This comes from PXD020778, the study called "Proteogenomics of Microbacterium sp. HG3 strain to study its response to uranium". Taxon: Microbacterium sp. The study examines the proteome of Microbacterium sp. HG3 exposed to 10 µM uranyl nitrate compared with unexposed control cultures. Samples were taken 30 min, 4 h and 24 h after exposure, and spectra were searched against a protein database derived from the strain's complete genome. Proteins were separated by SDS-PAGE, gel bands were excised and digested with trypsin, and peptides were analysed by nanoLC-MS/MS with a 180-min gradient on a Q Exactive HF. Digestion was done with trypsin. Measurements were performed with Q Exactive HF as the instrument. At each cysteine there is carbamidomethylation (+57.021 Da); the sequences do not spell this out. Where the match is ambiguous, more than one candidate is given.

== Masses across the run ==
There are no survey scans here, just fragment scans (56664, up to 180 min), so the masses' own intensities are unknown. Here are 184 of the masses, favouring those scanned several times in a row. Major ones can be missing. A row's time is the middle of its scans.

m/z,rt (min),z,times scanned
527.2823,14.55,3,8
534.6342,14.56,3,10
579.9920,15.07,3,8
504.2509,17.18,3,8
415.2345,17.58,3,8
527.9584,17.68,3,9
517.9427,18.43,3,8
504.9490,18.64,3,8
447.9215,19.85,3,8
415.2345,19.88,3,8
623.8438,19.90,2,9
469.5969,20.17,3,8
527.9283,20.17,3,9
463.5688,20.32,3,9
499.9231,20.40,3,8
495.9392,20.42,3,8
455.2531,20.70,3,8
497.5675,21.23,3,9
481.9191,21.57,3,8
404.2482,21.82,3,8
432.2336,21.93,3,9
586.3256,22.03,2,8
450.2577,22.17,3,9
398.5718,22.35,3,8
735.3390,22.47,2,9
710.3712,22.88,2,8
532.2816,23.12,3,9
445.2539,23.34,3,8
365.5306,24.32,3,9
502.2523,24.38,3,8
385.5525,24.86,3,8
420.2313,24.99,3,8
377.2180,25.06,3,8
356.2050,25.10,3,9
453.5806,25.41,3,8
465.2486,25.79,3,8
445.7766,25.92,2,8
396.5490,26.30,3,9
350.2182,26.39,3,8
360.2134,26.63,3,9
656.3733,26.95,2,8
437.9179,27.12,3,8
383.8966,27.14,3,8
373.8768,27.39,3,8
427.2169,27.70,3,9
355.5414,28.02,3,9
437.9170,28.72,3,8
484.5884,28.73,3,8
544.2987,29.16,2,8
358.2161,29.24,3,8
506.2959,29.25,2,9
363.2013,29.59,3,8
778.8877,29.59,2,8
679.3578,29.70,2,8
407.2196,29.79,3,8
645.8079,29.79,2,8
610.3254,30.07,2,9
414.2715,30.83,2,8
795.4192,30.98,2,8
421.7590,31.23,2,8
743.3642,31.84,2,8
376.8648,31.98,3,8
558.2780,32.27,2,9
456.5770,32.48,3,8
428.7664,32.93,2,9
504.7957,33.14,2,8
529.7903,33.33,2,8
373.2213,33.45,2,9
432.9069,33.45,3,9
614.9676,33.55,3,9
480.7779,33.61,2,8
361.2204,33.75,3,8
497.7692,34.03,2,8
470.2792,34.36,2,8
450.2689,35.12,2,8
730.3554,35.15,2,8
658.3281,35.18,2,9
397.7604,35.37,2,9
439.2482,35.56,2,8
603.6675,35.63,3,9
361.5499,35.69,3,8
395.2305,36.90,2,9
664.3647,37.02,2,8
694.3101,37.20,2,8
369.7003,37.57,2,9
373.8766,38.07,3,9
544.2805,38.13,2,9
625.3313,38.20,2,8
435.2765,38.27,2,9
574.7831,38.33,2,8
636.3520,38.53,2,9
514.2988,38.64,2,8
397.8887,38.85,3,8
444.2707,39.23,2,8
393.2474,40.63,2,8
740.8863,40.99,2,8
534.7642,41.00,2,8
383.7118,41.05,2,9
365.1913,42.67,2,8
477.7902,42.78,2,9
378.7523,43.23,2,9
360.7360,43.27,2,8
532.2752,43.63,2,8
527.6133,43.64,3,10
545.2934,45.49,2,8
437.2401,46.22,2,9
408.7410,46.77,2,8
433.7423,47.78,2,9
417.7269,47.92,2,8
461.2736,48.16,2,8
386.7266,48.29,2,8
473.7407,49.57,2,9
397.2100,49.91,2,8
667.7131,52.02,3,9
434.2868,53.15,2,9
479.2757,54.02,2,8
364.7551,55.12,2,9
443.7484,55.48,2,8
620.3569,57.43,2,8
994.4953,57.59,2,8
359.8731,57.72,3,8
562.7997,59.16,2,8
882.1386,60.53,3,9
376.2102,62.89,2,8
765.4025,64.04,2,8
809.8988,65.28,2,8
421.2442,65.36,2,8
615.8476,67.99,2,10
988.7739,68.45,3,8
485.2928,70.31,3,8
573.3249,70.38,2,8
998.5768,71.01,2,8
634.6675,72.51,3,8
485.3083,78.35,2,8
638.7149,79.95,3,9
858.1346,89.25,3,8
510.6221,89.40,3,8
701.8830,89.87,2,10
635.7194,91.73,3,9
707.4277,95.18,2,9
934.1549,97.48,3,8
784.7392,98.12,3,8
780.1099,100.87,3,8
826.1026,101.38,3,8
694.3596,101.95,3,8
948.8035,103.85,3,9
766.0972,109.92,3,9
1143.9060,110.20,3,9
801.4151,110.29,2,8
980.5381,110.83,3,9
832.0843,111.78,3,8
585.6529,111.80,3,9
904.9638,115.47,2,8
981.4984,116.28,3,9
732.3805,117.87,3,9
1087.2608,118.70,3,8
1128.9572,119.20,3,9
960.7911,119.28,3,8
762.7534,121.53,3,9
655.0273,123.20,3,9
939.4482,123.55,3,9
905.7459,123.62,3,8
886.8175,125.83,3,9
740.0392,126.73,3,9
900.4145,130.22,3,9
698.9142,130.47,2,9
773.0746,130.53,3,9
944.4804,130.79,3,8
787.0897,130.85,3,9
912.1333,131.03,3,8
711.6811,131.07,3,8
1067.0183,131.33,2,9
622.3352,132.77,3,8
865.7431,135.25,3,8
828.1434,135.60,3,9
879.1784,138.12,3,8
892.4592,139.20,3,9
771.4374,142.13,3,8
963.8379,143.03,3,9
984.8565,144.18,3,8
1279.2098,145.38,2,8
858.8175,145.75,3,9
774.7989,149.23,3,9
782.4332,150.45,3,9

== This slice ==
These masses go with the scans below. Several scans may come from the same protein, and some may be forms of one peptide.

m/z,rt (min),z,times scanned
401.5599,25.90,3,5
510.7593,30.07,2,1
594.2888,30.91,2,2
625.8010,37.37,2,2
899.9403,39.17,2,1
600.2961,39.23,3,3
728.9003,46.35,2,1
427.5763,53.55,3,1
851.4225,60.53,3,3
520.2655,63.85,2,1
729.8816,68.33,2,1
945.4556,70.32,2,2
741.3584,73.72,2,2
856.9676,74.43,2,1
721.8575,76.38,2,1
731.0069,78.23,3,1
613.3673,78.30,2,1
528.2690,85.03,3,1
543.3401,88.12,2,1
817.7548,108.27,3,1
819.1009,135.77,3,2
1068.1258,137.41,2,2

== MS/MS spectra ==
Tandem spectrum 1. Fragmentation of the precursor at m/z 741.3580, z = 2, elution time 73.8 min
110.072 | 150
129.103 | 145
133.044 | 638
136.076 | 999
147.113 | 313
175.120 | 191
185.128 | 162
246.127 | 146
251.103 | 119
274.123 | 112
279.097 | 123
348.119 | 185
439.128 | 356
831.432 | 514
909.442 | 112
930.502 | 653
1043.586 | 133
Peptide: YDCIVADQWALK [fairly high]
Peaks accounted for: 129.103 [y1-H2O], 133.044 [Imm-C(cam)], 136.076 [Imm-Y], 147.113 [y1], 185.128 [internal AL], 246.127 [internal CI-CO], 251.103 [a2], 274.123 [internal CI], 279.097 [b2], 439.128 [b3], 831.432 [y7], 930.502 [y8], 1043.586 [y9]

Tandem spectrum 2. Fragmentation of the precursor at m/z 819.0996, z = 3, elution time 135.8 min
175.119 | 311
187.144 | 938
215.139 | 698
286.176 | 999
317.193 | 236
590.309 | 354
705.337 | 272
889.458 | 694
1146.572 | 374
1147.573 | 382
Peptide: TLALTPAGEVLATAGAEAIDAMAAAR [fairly high]
Source protein: LysR family transcriptional regulator (PWF71_06855, A0AAJ6AQG6, Microbacterium maritypicum)
Peaks accounted for: 175.119 [y1], 187.144 [a2], 215.139 [b2], 286.176 [b3], 317.193 [y3], 590.309 [y6], 705.337 [y7], 889.458 [y9]

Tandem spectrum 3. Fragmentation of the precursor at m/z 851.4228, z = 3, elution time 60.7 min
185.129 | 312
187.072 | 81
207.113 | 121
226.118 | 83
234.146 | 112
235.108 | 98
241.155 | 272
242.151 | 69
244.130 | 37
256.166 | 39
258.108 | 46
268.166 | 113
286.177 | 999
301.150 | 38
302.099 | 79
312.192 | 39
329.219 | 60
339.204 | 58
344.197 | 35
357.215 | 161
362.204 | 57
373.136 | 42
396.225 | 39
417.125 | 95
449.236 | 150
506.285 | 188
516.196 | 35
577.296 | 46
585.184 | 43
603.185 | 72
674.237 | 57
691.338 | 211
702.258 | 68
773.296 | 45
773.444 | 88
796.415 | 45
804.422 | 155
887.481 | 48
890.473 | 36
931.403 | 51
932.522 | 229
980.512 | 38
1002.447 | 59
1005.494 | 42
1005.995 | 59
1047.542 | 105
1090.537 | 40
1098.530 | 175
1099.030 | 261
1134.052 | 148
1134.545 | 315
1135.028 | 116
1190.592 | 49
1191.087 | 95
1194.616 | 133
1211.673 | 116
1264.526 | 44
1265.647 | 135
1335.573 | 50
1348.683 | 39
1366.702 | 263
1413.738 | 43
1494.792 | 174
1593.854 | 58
Peptide: TALAGEDDDAVKTAFDKLNQSQSK [high]
Peaks accounted for: 185.129 [internal AL], 187.072 [internal GE], 234.146 [y2], 242.151 [internal LAG], 244.130 [internal DK], 256.166 [internal ALA], 258.108 [internal AGE], 268.166 [b3-H2O], 286.177 [b3], 302.099 [internal GED], 329.219 [a4], 339.204 [b4-H2O], 344.197 [y3-H2O], 357.215 [b4], 362.204 [y3], 373.136 [internal AGED], 396.225 [b5-H2O], 417.125 [internal GEDD], 449.236 [y4], 577.296 [y5], 691.338 [y6], 804.422 [y7], 890.473 [y16(2+)], 932.522 [y8], 1005.494 [y18(2+)], 1005.995 [y18(2+) 13C], 1047.542 [y9], 1098.530 [y20(2+)], 1099.030 [y20(2+) 13C], 1134.052 [y21(2+)], 1134.545 [y21(2+) 13C], 1190.592 [y22(2+)], 1191.087 [y22(2+) 13C], 1194.616 [y10], 1265.647 [y11], 1348.683 [y12-H2O], 1366.702 [y12], 1494.792 [y13], 1593.854 [y14]
Likely also present: AYQPSPGLGVAVSDPVQNPGLPPHR [z=3] - 235.108 [b2], 506.285 [y4], 773.444 [y7], 887.481 [y8], 1211.673 [y11]

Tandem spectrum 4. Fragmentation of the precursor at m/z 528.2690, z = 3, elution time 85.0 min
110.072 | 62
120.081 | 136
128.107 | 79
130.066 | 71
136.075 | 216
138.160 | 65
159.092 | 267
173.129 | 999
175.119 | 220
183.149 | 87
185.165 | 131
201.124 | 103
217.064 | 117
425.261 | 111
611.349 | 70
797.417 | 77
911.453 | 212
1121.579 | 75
Peptide: SLM(ox)NPLNWWHLR [high]
Source protein: Histidine phosphatase family protein (MLI01_20630, A0A4Y4B5Z6, Microbacterium maritypicum)
Peaks accounted for: 110.072 [Imm-H], 159.092 [Imm-W], 173.129 [a2], 175.119 [y1], 201.124 [b2], 425.261 [y3], 611.349 [y4], 797.417 [y5], 911.453 [y6], 1121.579 [y8]

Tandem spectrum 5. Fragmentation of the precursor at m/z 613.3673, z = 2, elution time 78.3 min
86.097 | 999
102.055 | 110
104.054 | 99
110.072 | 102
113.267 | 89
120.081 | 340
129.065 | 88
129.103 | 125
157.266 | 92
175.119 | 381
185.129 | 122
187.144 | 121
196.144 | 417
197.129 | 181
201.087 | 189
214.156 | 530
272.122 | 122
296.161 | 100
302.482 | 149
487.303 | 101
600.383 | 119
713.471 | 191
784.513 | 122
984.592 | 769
Peptide: QIAEALLAVAAR [high]
Source protein: TetR family transcriptional regulator (F6W70_04720, A0AAD3ZZ81, Microbacterium maritypicum)
Peaks accounted for: 86.097 [Imm-L/I], 102.055 [Imm-E], 175.119 [y1], 185.129 [internal IA], 201.087 [internal AE], 214.156 [a2], 296.161 [b3-NH3], 487.303 [y5], 600.383 [y6], 713.471 [y7], 784.513 [y8], 984.592 [y10]

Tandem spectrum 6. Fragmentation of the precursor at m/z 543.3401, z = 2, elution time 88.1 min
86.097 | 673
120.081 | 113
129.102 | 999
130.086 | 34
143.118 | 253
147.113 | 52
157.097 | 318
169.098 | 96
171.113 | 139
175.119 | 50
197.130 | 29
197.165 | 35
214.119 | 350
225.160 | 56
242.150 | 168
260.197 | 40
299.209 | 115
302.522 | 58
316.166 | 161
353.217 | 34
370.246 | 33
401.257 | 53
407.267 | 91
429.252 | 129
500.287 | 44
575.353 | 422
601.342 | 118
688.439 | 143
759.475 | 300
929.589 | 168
Peptide: GVGLALPAFIK [high]
Peaks accounted for: 86.097 [Imm-L/I], 120.081 [Imm-F], 129.102 [a2], 130.086 [y1-NH3], 143.118 [internal GL-CO], 147.113 [y1], 157.097 [b2], 169.098 [internal PA], 171.113 [internal GL], 214.119 [b3], 242.150 [internal GLA], 260.197 [y2], 316.166 [internal PAF], 353.217 [internal ALPA], 407.267 [y3], 429.252 [internal LPAF], 575.353 [y5], 688.439 [y6], 759.475 [y7], 929.589 [y9]

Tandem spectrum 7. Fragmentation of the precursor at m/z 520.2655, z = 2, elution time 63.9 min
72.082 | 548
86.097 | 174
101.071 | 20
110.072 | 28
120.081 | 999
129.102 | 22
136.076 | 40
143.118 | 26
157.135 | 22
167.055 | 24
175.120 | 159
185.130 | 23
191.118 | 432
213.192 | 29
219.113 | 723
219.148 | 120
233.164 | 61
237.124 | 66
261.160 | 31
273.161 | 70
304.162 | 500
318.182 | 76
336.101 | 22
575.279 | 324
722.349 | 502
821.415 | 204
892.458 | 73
Peptide: FAVFGVDER [high]
Source protein: ABC-2 type transport system permease protein (F6W70_15330, A0AAD3X1W2, Microbacterium maritypicum)
Peaks accounted for: 72.082 [Imm-V], 120.081 [Imm-F], 175.120 [y1], 191.118 [a2], 219.113 [b2], 304.162 [y2], 318.182 [b3], 575.279 [y5], 722.349 [y6], 821.415 [y7], 892.458 [y8]

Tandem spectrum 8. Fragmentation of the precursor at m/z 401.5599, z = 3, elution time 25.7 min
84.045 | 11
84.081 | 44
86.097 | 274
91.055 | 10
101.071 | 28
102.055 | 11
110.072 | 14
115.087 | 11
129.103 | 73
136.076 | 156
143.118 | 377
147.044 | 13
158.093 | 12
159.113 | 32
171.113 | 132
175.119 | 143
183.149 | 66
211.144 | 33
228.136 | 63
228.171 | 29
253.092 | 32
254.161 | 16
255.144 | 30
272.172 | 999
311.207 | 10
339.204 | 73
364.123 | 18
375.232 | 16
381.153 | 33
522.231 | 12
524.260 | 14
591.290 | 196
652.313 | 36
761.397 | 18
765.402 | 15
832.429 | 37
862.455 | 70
Peptide: VAGLPLQHDPR [high]
Source protein: Histidine phosphatase family protein (MLI01_20630, A0A4Y4B5Z6, Microbacterium maritypicum)
Peaks accounted for: 84.045 [Imm-Q-NH3], 86.097 [Imm-L/I], 101.071 [Imm-Q], 110.072 [Imm-H], 143.118 [a2], 158.093 [y1-NH3], 171.113 [b2], 175.119 [y1], 183.149 [internal LP-CO], 211.144 [internal LP], 228.136 [b3], 253.092 [internal HD], 254.161 [y2-H2O], 255.144 [y2-NH3], 272.172 [y2], 339.204 [internal PLQ], 381.153 [internal QHD], 524.260 [y4], 591.290 [internal PLQHD], 652.313 [y5], 765.402 [y6], 862.455 [y7]

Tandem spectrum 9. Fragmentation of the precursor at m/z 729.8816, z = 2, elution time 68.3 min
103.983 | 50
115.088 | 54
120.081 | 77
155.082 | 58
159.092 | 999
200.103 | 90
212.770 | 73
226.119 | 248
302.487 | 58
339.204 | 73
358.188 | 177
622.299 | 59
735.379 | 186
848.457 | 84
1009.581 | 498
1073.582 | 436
Peptide: AGAWPQLLATM(ox)QR [fairly high]
Source protein: 3-dehydroquinate synthase (aroB, A0AAJ5VEB3, Microbacterium maritypicum)
Peaks accounted for: 159.092 [Imm-W], 200.103 [b3], 226.119 [internal PQ], 339.204 [internal PQL], 622.299 [y5], 735.379 [y6], 848.457 [y7], 1009.581 [y9-CH4SO], 1073.582 [y9]

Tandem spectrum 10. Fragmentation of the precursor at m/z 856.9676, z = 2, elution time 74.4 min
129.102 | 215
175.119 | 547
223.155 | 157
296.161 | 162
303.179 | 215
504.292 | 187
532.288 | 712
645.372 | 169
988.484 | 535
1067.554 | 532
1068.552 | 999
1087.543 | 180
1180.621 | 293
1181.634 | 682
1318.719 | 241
Peptide: (ac)-KLM(ox)TLHWKGATAAAR [low]; else KGVDLLVVNEVGWER [very low]
Source protein: 2-hydroxyhepta-2,4-diene-1,7-dioate isomerase (RSA3_04940, A0A147FA29, Microbacterium testaceum), if the peptide is right
Peaks accounted for, assuming the first: 175.119 [y1], 532.288 [b4], 645.372 [b5], 1068.552 [y10], 1181.634 [y11]

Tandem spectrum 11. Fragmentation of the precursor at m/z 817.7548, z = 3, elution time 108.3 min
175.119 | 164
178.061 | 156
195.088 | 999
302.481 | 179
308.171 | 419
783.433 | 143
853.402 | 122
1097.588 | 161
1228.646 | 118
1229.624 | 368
Peptide: GHLTDDTLVATVMSNLGLHVAMR [fairly high]
Source protein: Phosphoglucosamine mutase (glmM, A0ACD4B8E3, Microbacterium maritypicum)
Peaks accounted for: 175.119 [y1], 195.088 [b2], 308.171 [b3], 783.433 [y7], 853.402 [b8], 1097.588 [y10]

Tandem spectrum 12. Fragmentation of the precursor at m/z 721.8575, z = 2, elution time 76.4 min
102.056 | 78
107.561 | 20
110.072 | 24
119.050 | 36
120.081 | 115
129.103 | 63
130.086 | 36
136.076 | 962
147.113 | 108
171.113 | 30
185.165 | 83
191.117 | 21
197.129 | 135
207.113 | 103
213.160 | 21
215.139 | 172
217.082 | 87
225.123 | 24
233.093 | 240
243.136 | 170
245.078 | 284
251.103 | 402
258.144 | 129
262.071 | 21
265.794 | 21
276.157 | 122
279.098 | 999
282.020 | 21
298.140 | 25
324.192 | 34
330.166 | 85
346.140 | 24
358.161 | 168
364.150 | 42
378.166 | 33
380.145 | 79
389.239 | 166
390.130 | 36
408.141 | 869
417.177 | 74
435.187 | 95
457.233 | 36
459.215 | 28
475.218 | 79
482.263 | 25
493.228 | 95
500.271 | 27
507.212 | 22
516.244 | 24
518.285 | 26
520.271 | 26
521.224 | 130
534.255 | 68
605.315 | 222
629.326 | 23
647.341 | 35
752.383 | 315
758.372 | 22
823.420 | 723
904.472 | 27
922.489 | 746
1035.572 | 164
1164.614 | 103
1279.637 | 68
Peptide: YDEIVAFSEIEK [high]
Peaks accounted for: 102.056 [Imm-E], 120.081 [Imm-F], 129.103 [y1-H2O], 130.086 [y1-NH3], 136.076 [Imm-Y], 147.113 [y1], 171.113 [internal VA], 185.165 [internal IV-CO], 213.160 [internal IV], 215.139 [internal EI-CO], 217.082 [internal SE], 225.123 [internal EI-H2O], 243.136 [internal EI], 245.078 [internal DE], 251.103 [a2], 258.144 [y2-H2O], 276.157 [y2], 279.098 [b2], 330.166 [internal SEI], 346.140 [internal FSE-H2O], 358.161 [internal DEI], 364.150 [internal FSE], 380.145 [a3], 389.239 [y3], 390.130 [b3-H2O], 408.141 [b3], 435.187 [internal AFSE], 457.233 [internal DEIV], 493.228 [a4], 500.271 [y4-H2O], 518.285 [y4], 521.224 [b4], 605.315 [y5], 752.383 [y6], 823.420 [y7], 904.472 [y8-H2O], 922.489 [y8], 1035.572 [y9], 1164.614 [y10], 1279.637 [y11]

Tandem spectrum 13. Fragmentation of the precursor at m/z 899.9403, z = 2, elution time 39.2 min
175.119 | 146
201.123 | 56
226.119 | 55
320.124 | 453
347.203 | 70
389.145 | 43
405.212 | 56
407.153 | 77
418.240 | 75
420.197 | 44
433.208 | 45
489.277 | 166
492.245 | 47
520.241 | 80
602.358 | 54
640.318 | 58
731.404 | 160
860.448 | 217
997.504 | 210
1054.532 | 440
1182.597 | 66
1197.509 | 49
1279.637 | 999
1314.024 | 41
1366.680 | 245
Peptide: FGDLSPQGHEEIAAATR [high]
Peaks accounted for: 175.119 [y1], 201.123 [internal LS], 226.119 [internal PQ], 320.124 [b3], 347.203 [y3], 405.212 [a4], 418.240 [y4], 420.197 [internal PQGH], 433.208 [b4], 489.277 [y5], 492.245 [a5], 520.241 [b5], 602.358 [y6], 640.318 [y12(2+)], 731.404 [y7], 860.448 [y8], 997.504 [y9], 1054.532 [y10], 1197.509 [b11], 1279.637 [y12], 1366.680 [y13]

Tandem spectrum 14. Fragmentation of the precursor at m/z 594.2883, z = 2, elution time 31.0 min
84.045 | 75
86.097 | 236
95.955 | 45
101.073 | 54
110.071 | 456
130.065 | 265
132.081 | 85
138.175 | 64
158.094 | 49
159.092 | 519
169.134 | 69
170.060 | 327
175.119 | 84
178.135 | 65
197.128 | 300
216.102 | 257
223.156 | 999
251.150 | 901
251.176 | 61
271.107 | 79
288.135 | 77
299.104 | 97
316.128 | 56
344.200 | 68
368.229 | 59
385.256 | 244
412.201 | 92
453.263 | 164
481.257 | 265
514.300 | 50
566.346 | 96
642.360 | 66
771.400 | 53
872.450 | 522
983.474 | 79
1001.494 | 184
Peptide: WETEQEPIR [high]
Peaks accounted for: 84.045 [Imm-E-H2O], 86.097 [Imm-L/I], 158.094 [y1-NH3], 159.092 [Imm-W], 175.119 [y1], 288.135 [a2], 316.128 [b2], 368.229 [y3-NH3], 385.256 [y3], 514.300 [y4], 642.360 [y5], 771.400 [y6], 872.450 [y7], 983.474 [y8-H2O], 1001.494 [y8]

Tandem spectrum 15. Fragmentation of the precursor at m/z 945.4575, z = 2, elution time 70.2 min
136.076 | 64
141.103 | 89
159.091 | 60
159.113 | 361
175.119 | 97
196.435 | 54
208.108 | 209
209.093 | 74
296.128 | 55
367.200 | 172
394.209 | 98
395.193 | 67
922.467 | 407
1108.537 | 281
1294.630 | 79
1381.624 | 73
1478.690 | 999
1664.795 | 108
Peptide: QPSVPSWGEPYSSIAER [fairly high]
Source protein: Histidine phosphatase family protein (MLI01_20630, A0A4Y4B5Z6, Microbacterium maritypicum)
Peaks accounted for: 136.076 [Imm-Y], 159.091 [Imm-W], 175.119 [y1], 208.108 [b2-H2O], 209.093 [b2-NH3], 296.128 [b3-NH3], 394.209 [b4-H2O], 395.193 [b4-NH3], 922.467 [y8], 1108.537 [y10], 1294.630 [y11], 1381.624 [y12], 1478.690 [y13], 1664.795 [y15]

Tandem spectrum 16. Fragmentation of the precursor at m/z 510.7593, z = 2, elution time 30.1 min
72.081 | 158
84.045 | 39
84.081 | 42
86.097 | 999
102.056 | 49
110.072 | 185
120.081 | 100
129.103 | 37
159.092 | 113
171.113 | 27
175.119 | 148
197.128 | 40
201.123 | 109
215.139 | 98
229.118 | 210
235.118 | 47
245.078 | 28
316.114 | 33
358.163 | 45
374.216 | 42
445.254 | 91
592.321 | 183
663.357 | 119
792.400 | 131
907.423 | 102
Peptide: IDEAFAAGAR [high]
Source protein: Aminotransferase class I/II-fold pyridoxal phosphate-dependent enzyme (NMQ05_00990, A0ACD4B6Y2, Microbacterium maritypicum)
Peaks accounted for: 84.045 [Imm-E-H2O], 86.097 [Imm-L/I], 102.056 [Imm-E], 120.081 [Imm-F], 175.119 [y1], 201.123 [a2], 229.118 [b2], 245.078 [internal DE], 316.114 [internal DEA], 358.163 [b3], 374.216 [y4], 445.254 [y5], 592.321 [y6], 663.357 [y7], 792.400 [y8], 907.423 [y9]

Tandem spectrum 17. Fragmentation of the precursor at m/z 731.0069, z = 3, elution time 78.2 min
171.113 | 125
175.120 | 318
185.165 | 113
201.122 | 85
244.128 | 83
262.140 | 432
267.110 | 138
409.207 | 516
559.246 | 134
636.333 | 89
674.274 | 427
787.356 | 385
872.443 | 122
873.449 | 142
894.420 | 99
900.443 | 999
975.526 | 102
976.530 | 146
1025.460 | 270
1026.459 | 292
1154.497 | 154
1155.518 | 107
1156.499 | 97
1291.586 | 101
Peptide: no reliable match

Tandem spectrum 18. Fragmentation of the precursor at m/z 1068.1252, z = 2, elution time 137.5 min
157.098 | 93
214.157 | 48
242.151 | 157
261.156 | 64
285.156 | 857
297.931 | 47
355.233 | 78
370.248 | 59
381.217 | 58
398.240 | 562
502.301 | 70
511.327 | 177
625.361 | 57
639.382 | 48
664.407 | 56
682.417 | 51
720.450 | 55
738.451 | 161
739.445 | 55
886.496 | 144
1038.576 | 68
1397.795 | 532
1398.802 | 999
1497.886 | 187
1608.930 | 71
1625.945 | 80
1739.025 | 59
Peptide: GVQLIQVPTTVLGLVDAAVGGK [fairly high]
Source protein: 3-dehydroquinate synthase (aroB, A0AAJ5VEB3, Microbacterium maritypicum)
Peaks accounted for: 157.098 [b2], 214.157 [internal QL-CO], 242.151 [internal QL], 261.156 [y3], 285.156 [b3], 355.233 [internal QLI], 370.248 [a4], 381.217 [b4-NH3], 398.240 [b4], 502.301 [y6], 511.327 [b5], 639.382 [b6], 738.451 [b7], 886.496 [y10], 1397.795 [y15]

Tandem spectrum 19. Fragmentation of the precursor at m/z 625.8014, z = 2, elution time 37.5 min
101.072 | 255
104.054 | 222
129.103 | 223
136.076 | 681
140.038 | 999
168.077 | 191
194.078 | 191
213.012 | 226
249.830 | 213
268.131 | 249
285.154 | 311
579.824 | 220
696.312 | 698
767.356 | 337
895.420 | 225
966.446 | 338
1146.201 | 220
Peptide: QGVAQAGFEMGR [fairly high]
Peaks accounted for: 101.072 [a1], 104.054 [Imm-M], 168.077 [b2-H2O], 268.131 [b3-NH3], 285.154 [b3], 696.312 [y6], 767.356 [y7], 895.420 [y8], 966.446 [y9]

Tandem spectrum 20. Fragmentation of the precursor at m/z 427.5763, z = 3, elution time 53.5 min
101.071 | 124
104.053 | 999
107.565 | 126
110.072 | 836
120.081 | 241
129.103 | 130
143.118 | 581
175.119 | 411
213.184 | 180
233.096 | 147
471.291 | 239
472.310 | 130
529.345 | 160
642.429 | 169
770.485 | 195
Peptide: MELHQLQILR [fairly high]
Source protein: LysR family transcriptional regulator (PWF71_06855, A0AAJ6AQG6, Microbacterium maritypicum)
Peaks accounted for: 101.071 [Imm-Q], 104.053 [Imm-M], 110.072 [Imm-H], 175.119 [y1], 233.096 [a2], 529.345 [y4], 642.429 [y5], 770.485 [y6]

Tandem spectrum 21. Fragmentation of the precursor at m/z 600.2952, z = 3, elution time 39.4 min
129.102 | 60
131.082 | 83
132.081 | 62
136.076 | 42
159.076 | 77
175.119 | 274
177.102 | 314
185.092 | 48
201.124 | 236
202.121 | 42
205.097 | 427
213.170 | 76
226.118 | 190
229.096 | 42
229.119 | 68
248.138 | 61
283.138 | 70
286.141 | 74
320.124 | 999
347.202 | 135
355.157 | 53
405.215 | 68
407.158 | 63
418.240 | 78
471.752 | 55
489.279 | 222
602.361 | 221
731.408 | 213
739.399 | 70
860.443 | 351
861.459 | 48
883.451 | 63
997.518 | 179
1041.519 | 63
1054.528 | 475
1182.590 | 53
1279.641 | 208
Same neutral mass as scan 13, at another charge and at about the same time. Recurring here: that scan's y4, y5, y6, y7, y8, y9, y10 and y12.
Peptide: FGDLSPQGHEEIAAATR [high]
Peaks accounted for: 175.119 [y1], 177.102 [a2], 185.092 [internal SP], 201.124 [internal LS], 205.097 [b2], 226.118 [internal PQ], 229.119 [internal DL], 283.138 [internal PQG], 286.141 [internal GDL], 320.124 [b3], 347.202 [y3], 418.240 [y4], 489.279 [y5], 602.361 [y6], 731.408 [y7], 860.443 [y8], 997.518 [y9], 1054.528 [y10], 1182.590 [y11], 1279.641 [y12]

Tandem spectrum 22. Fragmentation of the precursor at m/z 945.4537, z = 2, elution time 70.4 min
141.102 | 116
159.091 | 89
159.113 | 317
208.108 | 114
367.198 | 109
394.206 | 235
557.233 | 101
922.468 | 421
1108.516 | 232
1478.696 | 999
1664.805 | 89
The same precursor as scan 15 and at about the same time. Recurring here: that scan's y8, y10, y13 and y15.
Peptide: QPSVPSWGEPYSSIAER [fairly high]
Source protein: Histidine phosphatase family protein (MLI01_20630, A0A4Y4B5Z6, Microbacterium maritypicum)
Peaks accounted for: 159.091 [Imm-W], 208.108 [b2-H2O], 394.206 [b4-H2O], 557.233 [internal PSWGE], 922.468 [y8], 1108.516 [y10], 1478.696 [y13], 1664.805 [y15]

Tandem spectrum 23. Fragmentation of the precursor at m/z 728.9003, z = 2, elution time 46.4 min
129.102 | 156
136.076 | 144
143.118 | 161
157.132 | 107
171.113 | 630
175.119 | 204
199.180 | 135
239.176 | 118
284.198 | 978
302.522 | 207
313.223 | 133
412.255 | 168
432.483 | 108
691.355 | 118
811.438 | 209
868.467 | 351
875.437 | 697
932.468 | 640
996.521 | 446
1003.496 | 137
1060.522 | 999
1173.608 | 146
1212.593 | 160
Peptide: VAIIGAGPSGM(ox)AQLR [high]
Source protein: Trimethylamine monooxygenase (PWF71_00465, A0AAJ5VBF2, Microbacterium maritypicum)
Peaks accounted for: 143.118 [a2], 171.113 [b2], 175.119 [y1], 284.198 [b3], 691.355 [y6], 868.467 [y9-CH4SO], 875.437 [y8], 932.468 [y9], 996.521 [y11-CH4SO], 1003.496 [y10], 1060.522 [y11], 1173.608 [y12]

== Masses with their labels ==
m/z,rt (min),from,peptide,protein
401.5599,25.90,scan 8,VAGLPLQHDPR,Histidine phosphatase family protein (A0A4Y4B5Z6)
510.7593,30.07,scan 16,IDEAFAAGAR,Aminotransferase class I/II-fold pyridoxal phosphate-dependent enzyme (A0ACD4B6Y2)
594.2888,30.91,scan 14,WETEQEPIR,-
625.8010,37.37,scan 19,QGVAQAGFEMGR,-
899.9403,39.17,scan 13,FGDLSPQGHEEIAAATR,-
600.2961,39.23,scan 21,FGDLSPQGHEEIAAATR,-
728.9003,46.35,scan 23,VAIIGAGPSGM(ox)AQLR,Trimethylamine monooxygenase (A0AAJ5VBF2)
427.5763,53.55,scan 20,MELHQLQILR,LysR family transcriptional regulator (A0AAJ6AQG6)
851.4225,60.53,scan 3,TALAGEDDDAVKTAFDKLNQSQSK,-
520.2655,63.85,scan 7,FAVFGVDER,ABC-2 type transport system permease protein (A0AAD3X1W2)
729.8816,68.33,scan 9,AGAWPQLLATM(ox)QR,aroB
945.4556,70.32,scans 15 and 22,QPSVPSWGEPYSSIAER,Histidine phosphatase family protein (A0A4Y4B5Z6)
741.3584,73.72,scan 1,YDCIVADQWALK,-
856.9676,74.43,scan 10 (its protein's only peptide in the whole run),(ac)-KLM(ox)TLHWKGATAAAR (only a guess),"2-hydroxyhepta-2,4-diene-1,7-dioate isomerase (A0A147FA29), if the peptide is right (rests on one peptide)"
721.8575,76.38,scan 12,YDEIVAFSEIEK,-
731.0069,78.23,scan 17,not assigned,-
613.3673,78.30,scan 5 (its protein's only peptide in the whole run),QIAEALLAVAAR,TetR family transcriptional regulator (A0AAD3ZZ81) (rests on one peptide)
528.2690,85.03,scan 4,SLM(ox)NPLNWWHLR,Histidine phosphatase family protein (A0A4Y4B5Z6)
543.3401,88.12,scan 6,GVGLALPAFIK,-
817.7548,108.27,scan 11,GHLTDDTLVATVMSNLGLHVAMR,glmM
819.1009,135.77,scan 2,TLALTPAGEVLATAGAEAIDAMAAAR,LysR family transcriptional regulator (A0AAJ6AQG6)
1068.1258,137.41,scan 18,GVQLIQVPTTVLGLVDAAVGGK,aroB

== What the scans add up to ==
- Scans 2 and 20: 2 peptides of LysR family transcriptional regulator (PWF71_06855, A0AAJ6AQG6, Microbacterium maritypicum). These scans cover residues 1-10 and 54-79 of its 305 residues.
- Scans 4, 8, 15 and 22: 3 peptides of Histidine phosphatase family protein (MLI01_20630, A0A4Y4B5Z6, Microbacterium maritypicum). These scans cover residues 100-128 and 161-171 of its 210 residues.
- Scans 9 and 18: 2 peptides of 3-dehydroquinate synthase (aroB, A0AAJ5VEB3, Microbacterium maritypicum). These scans cover residues 124-145 and 310-322 of its 362 residues.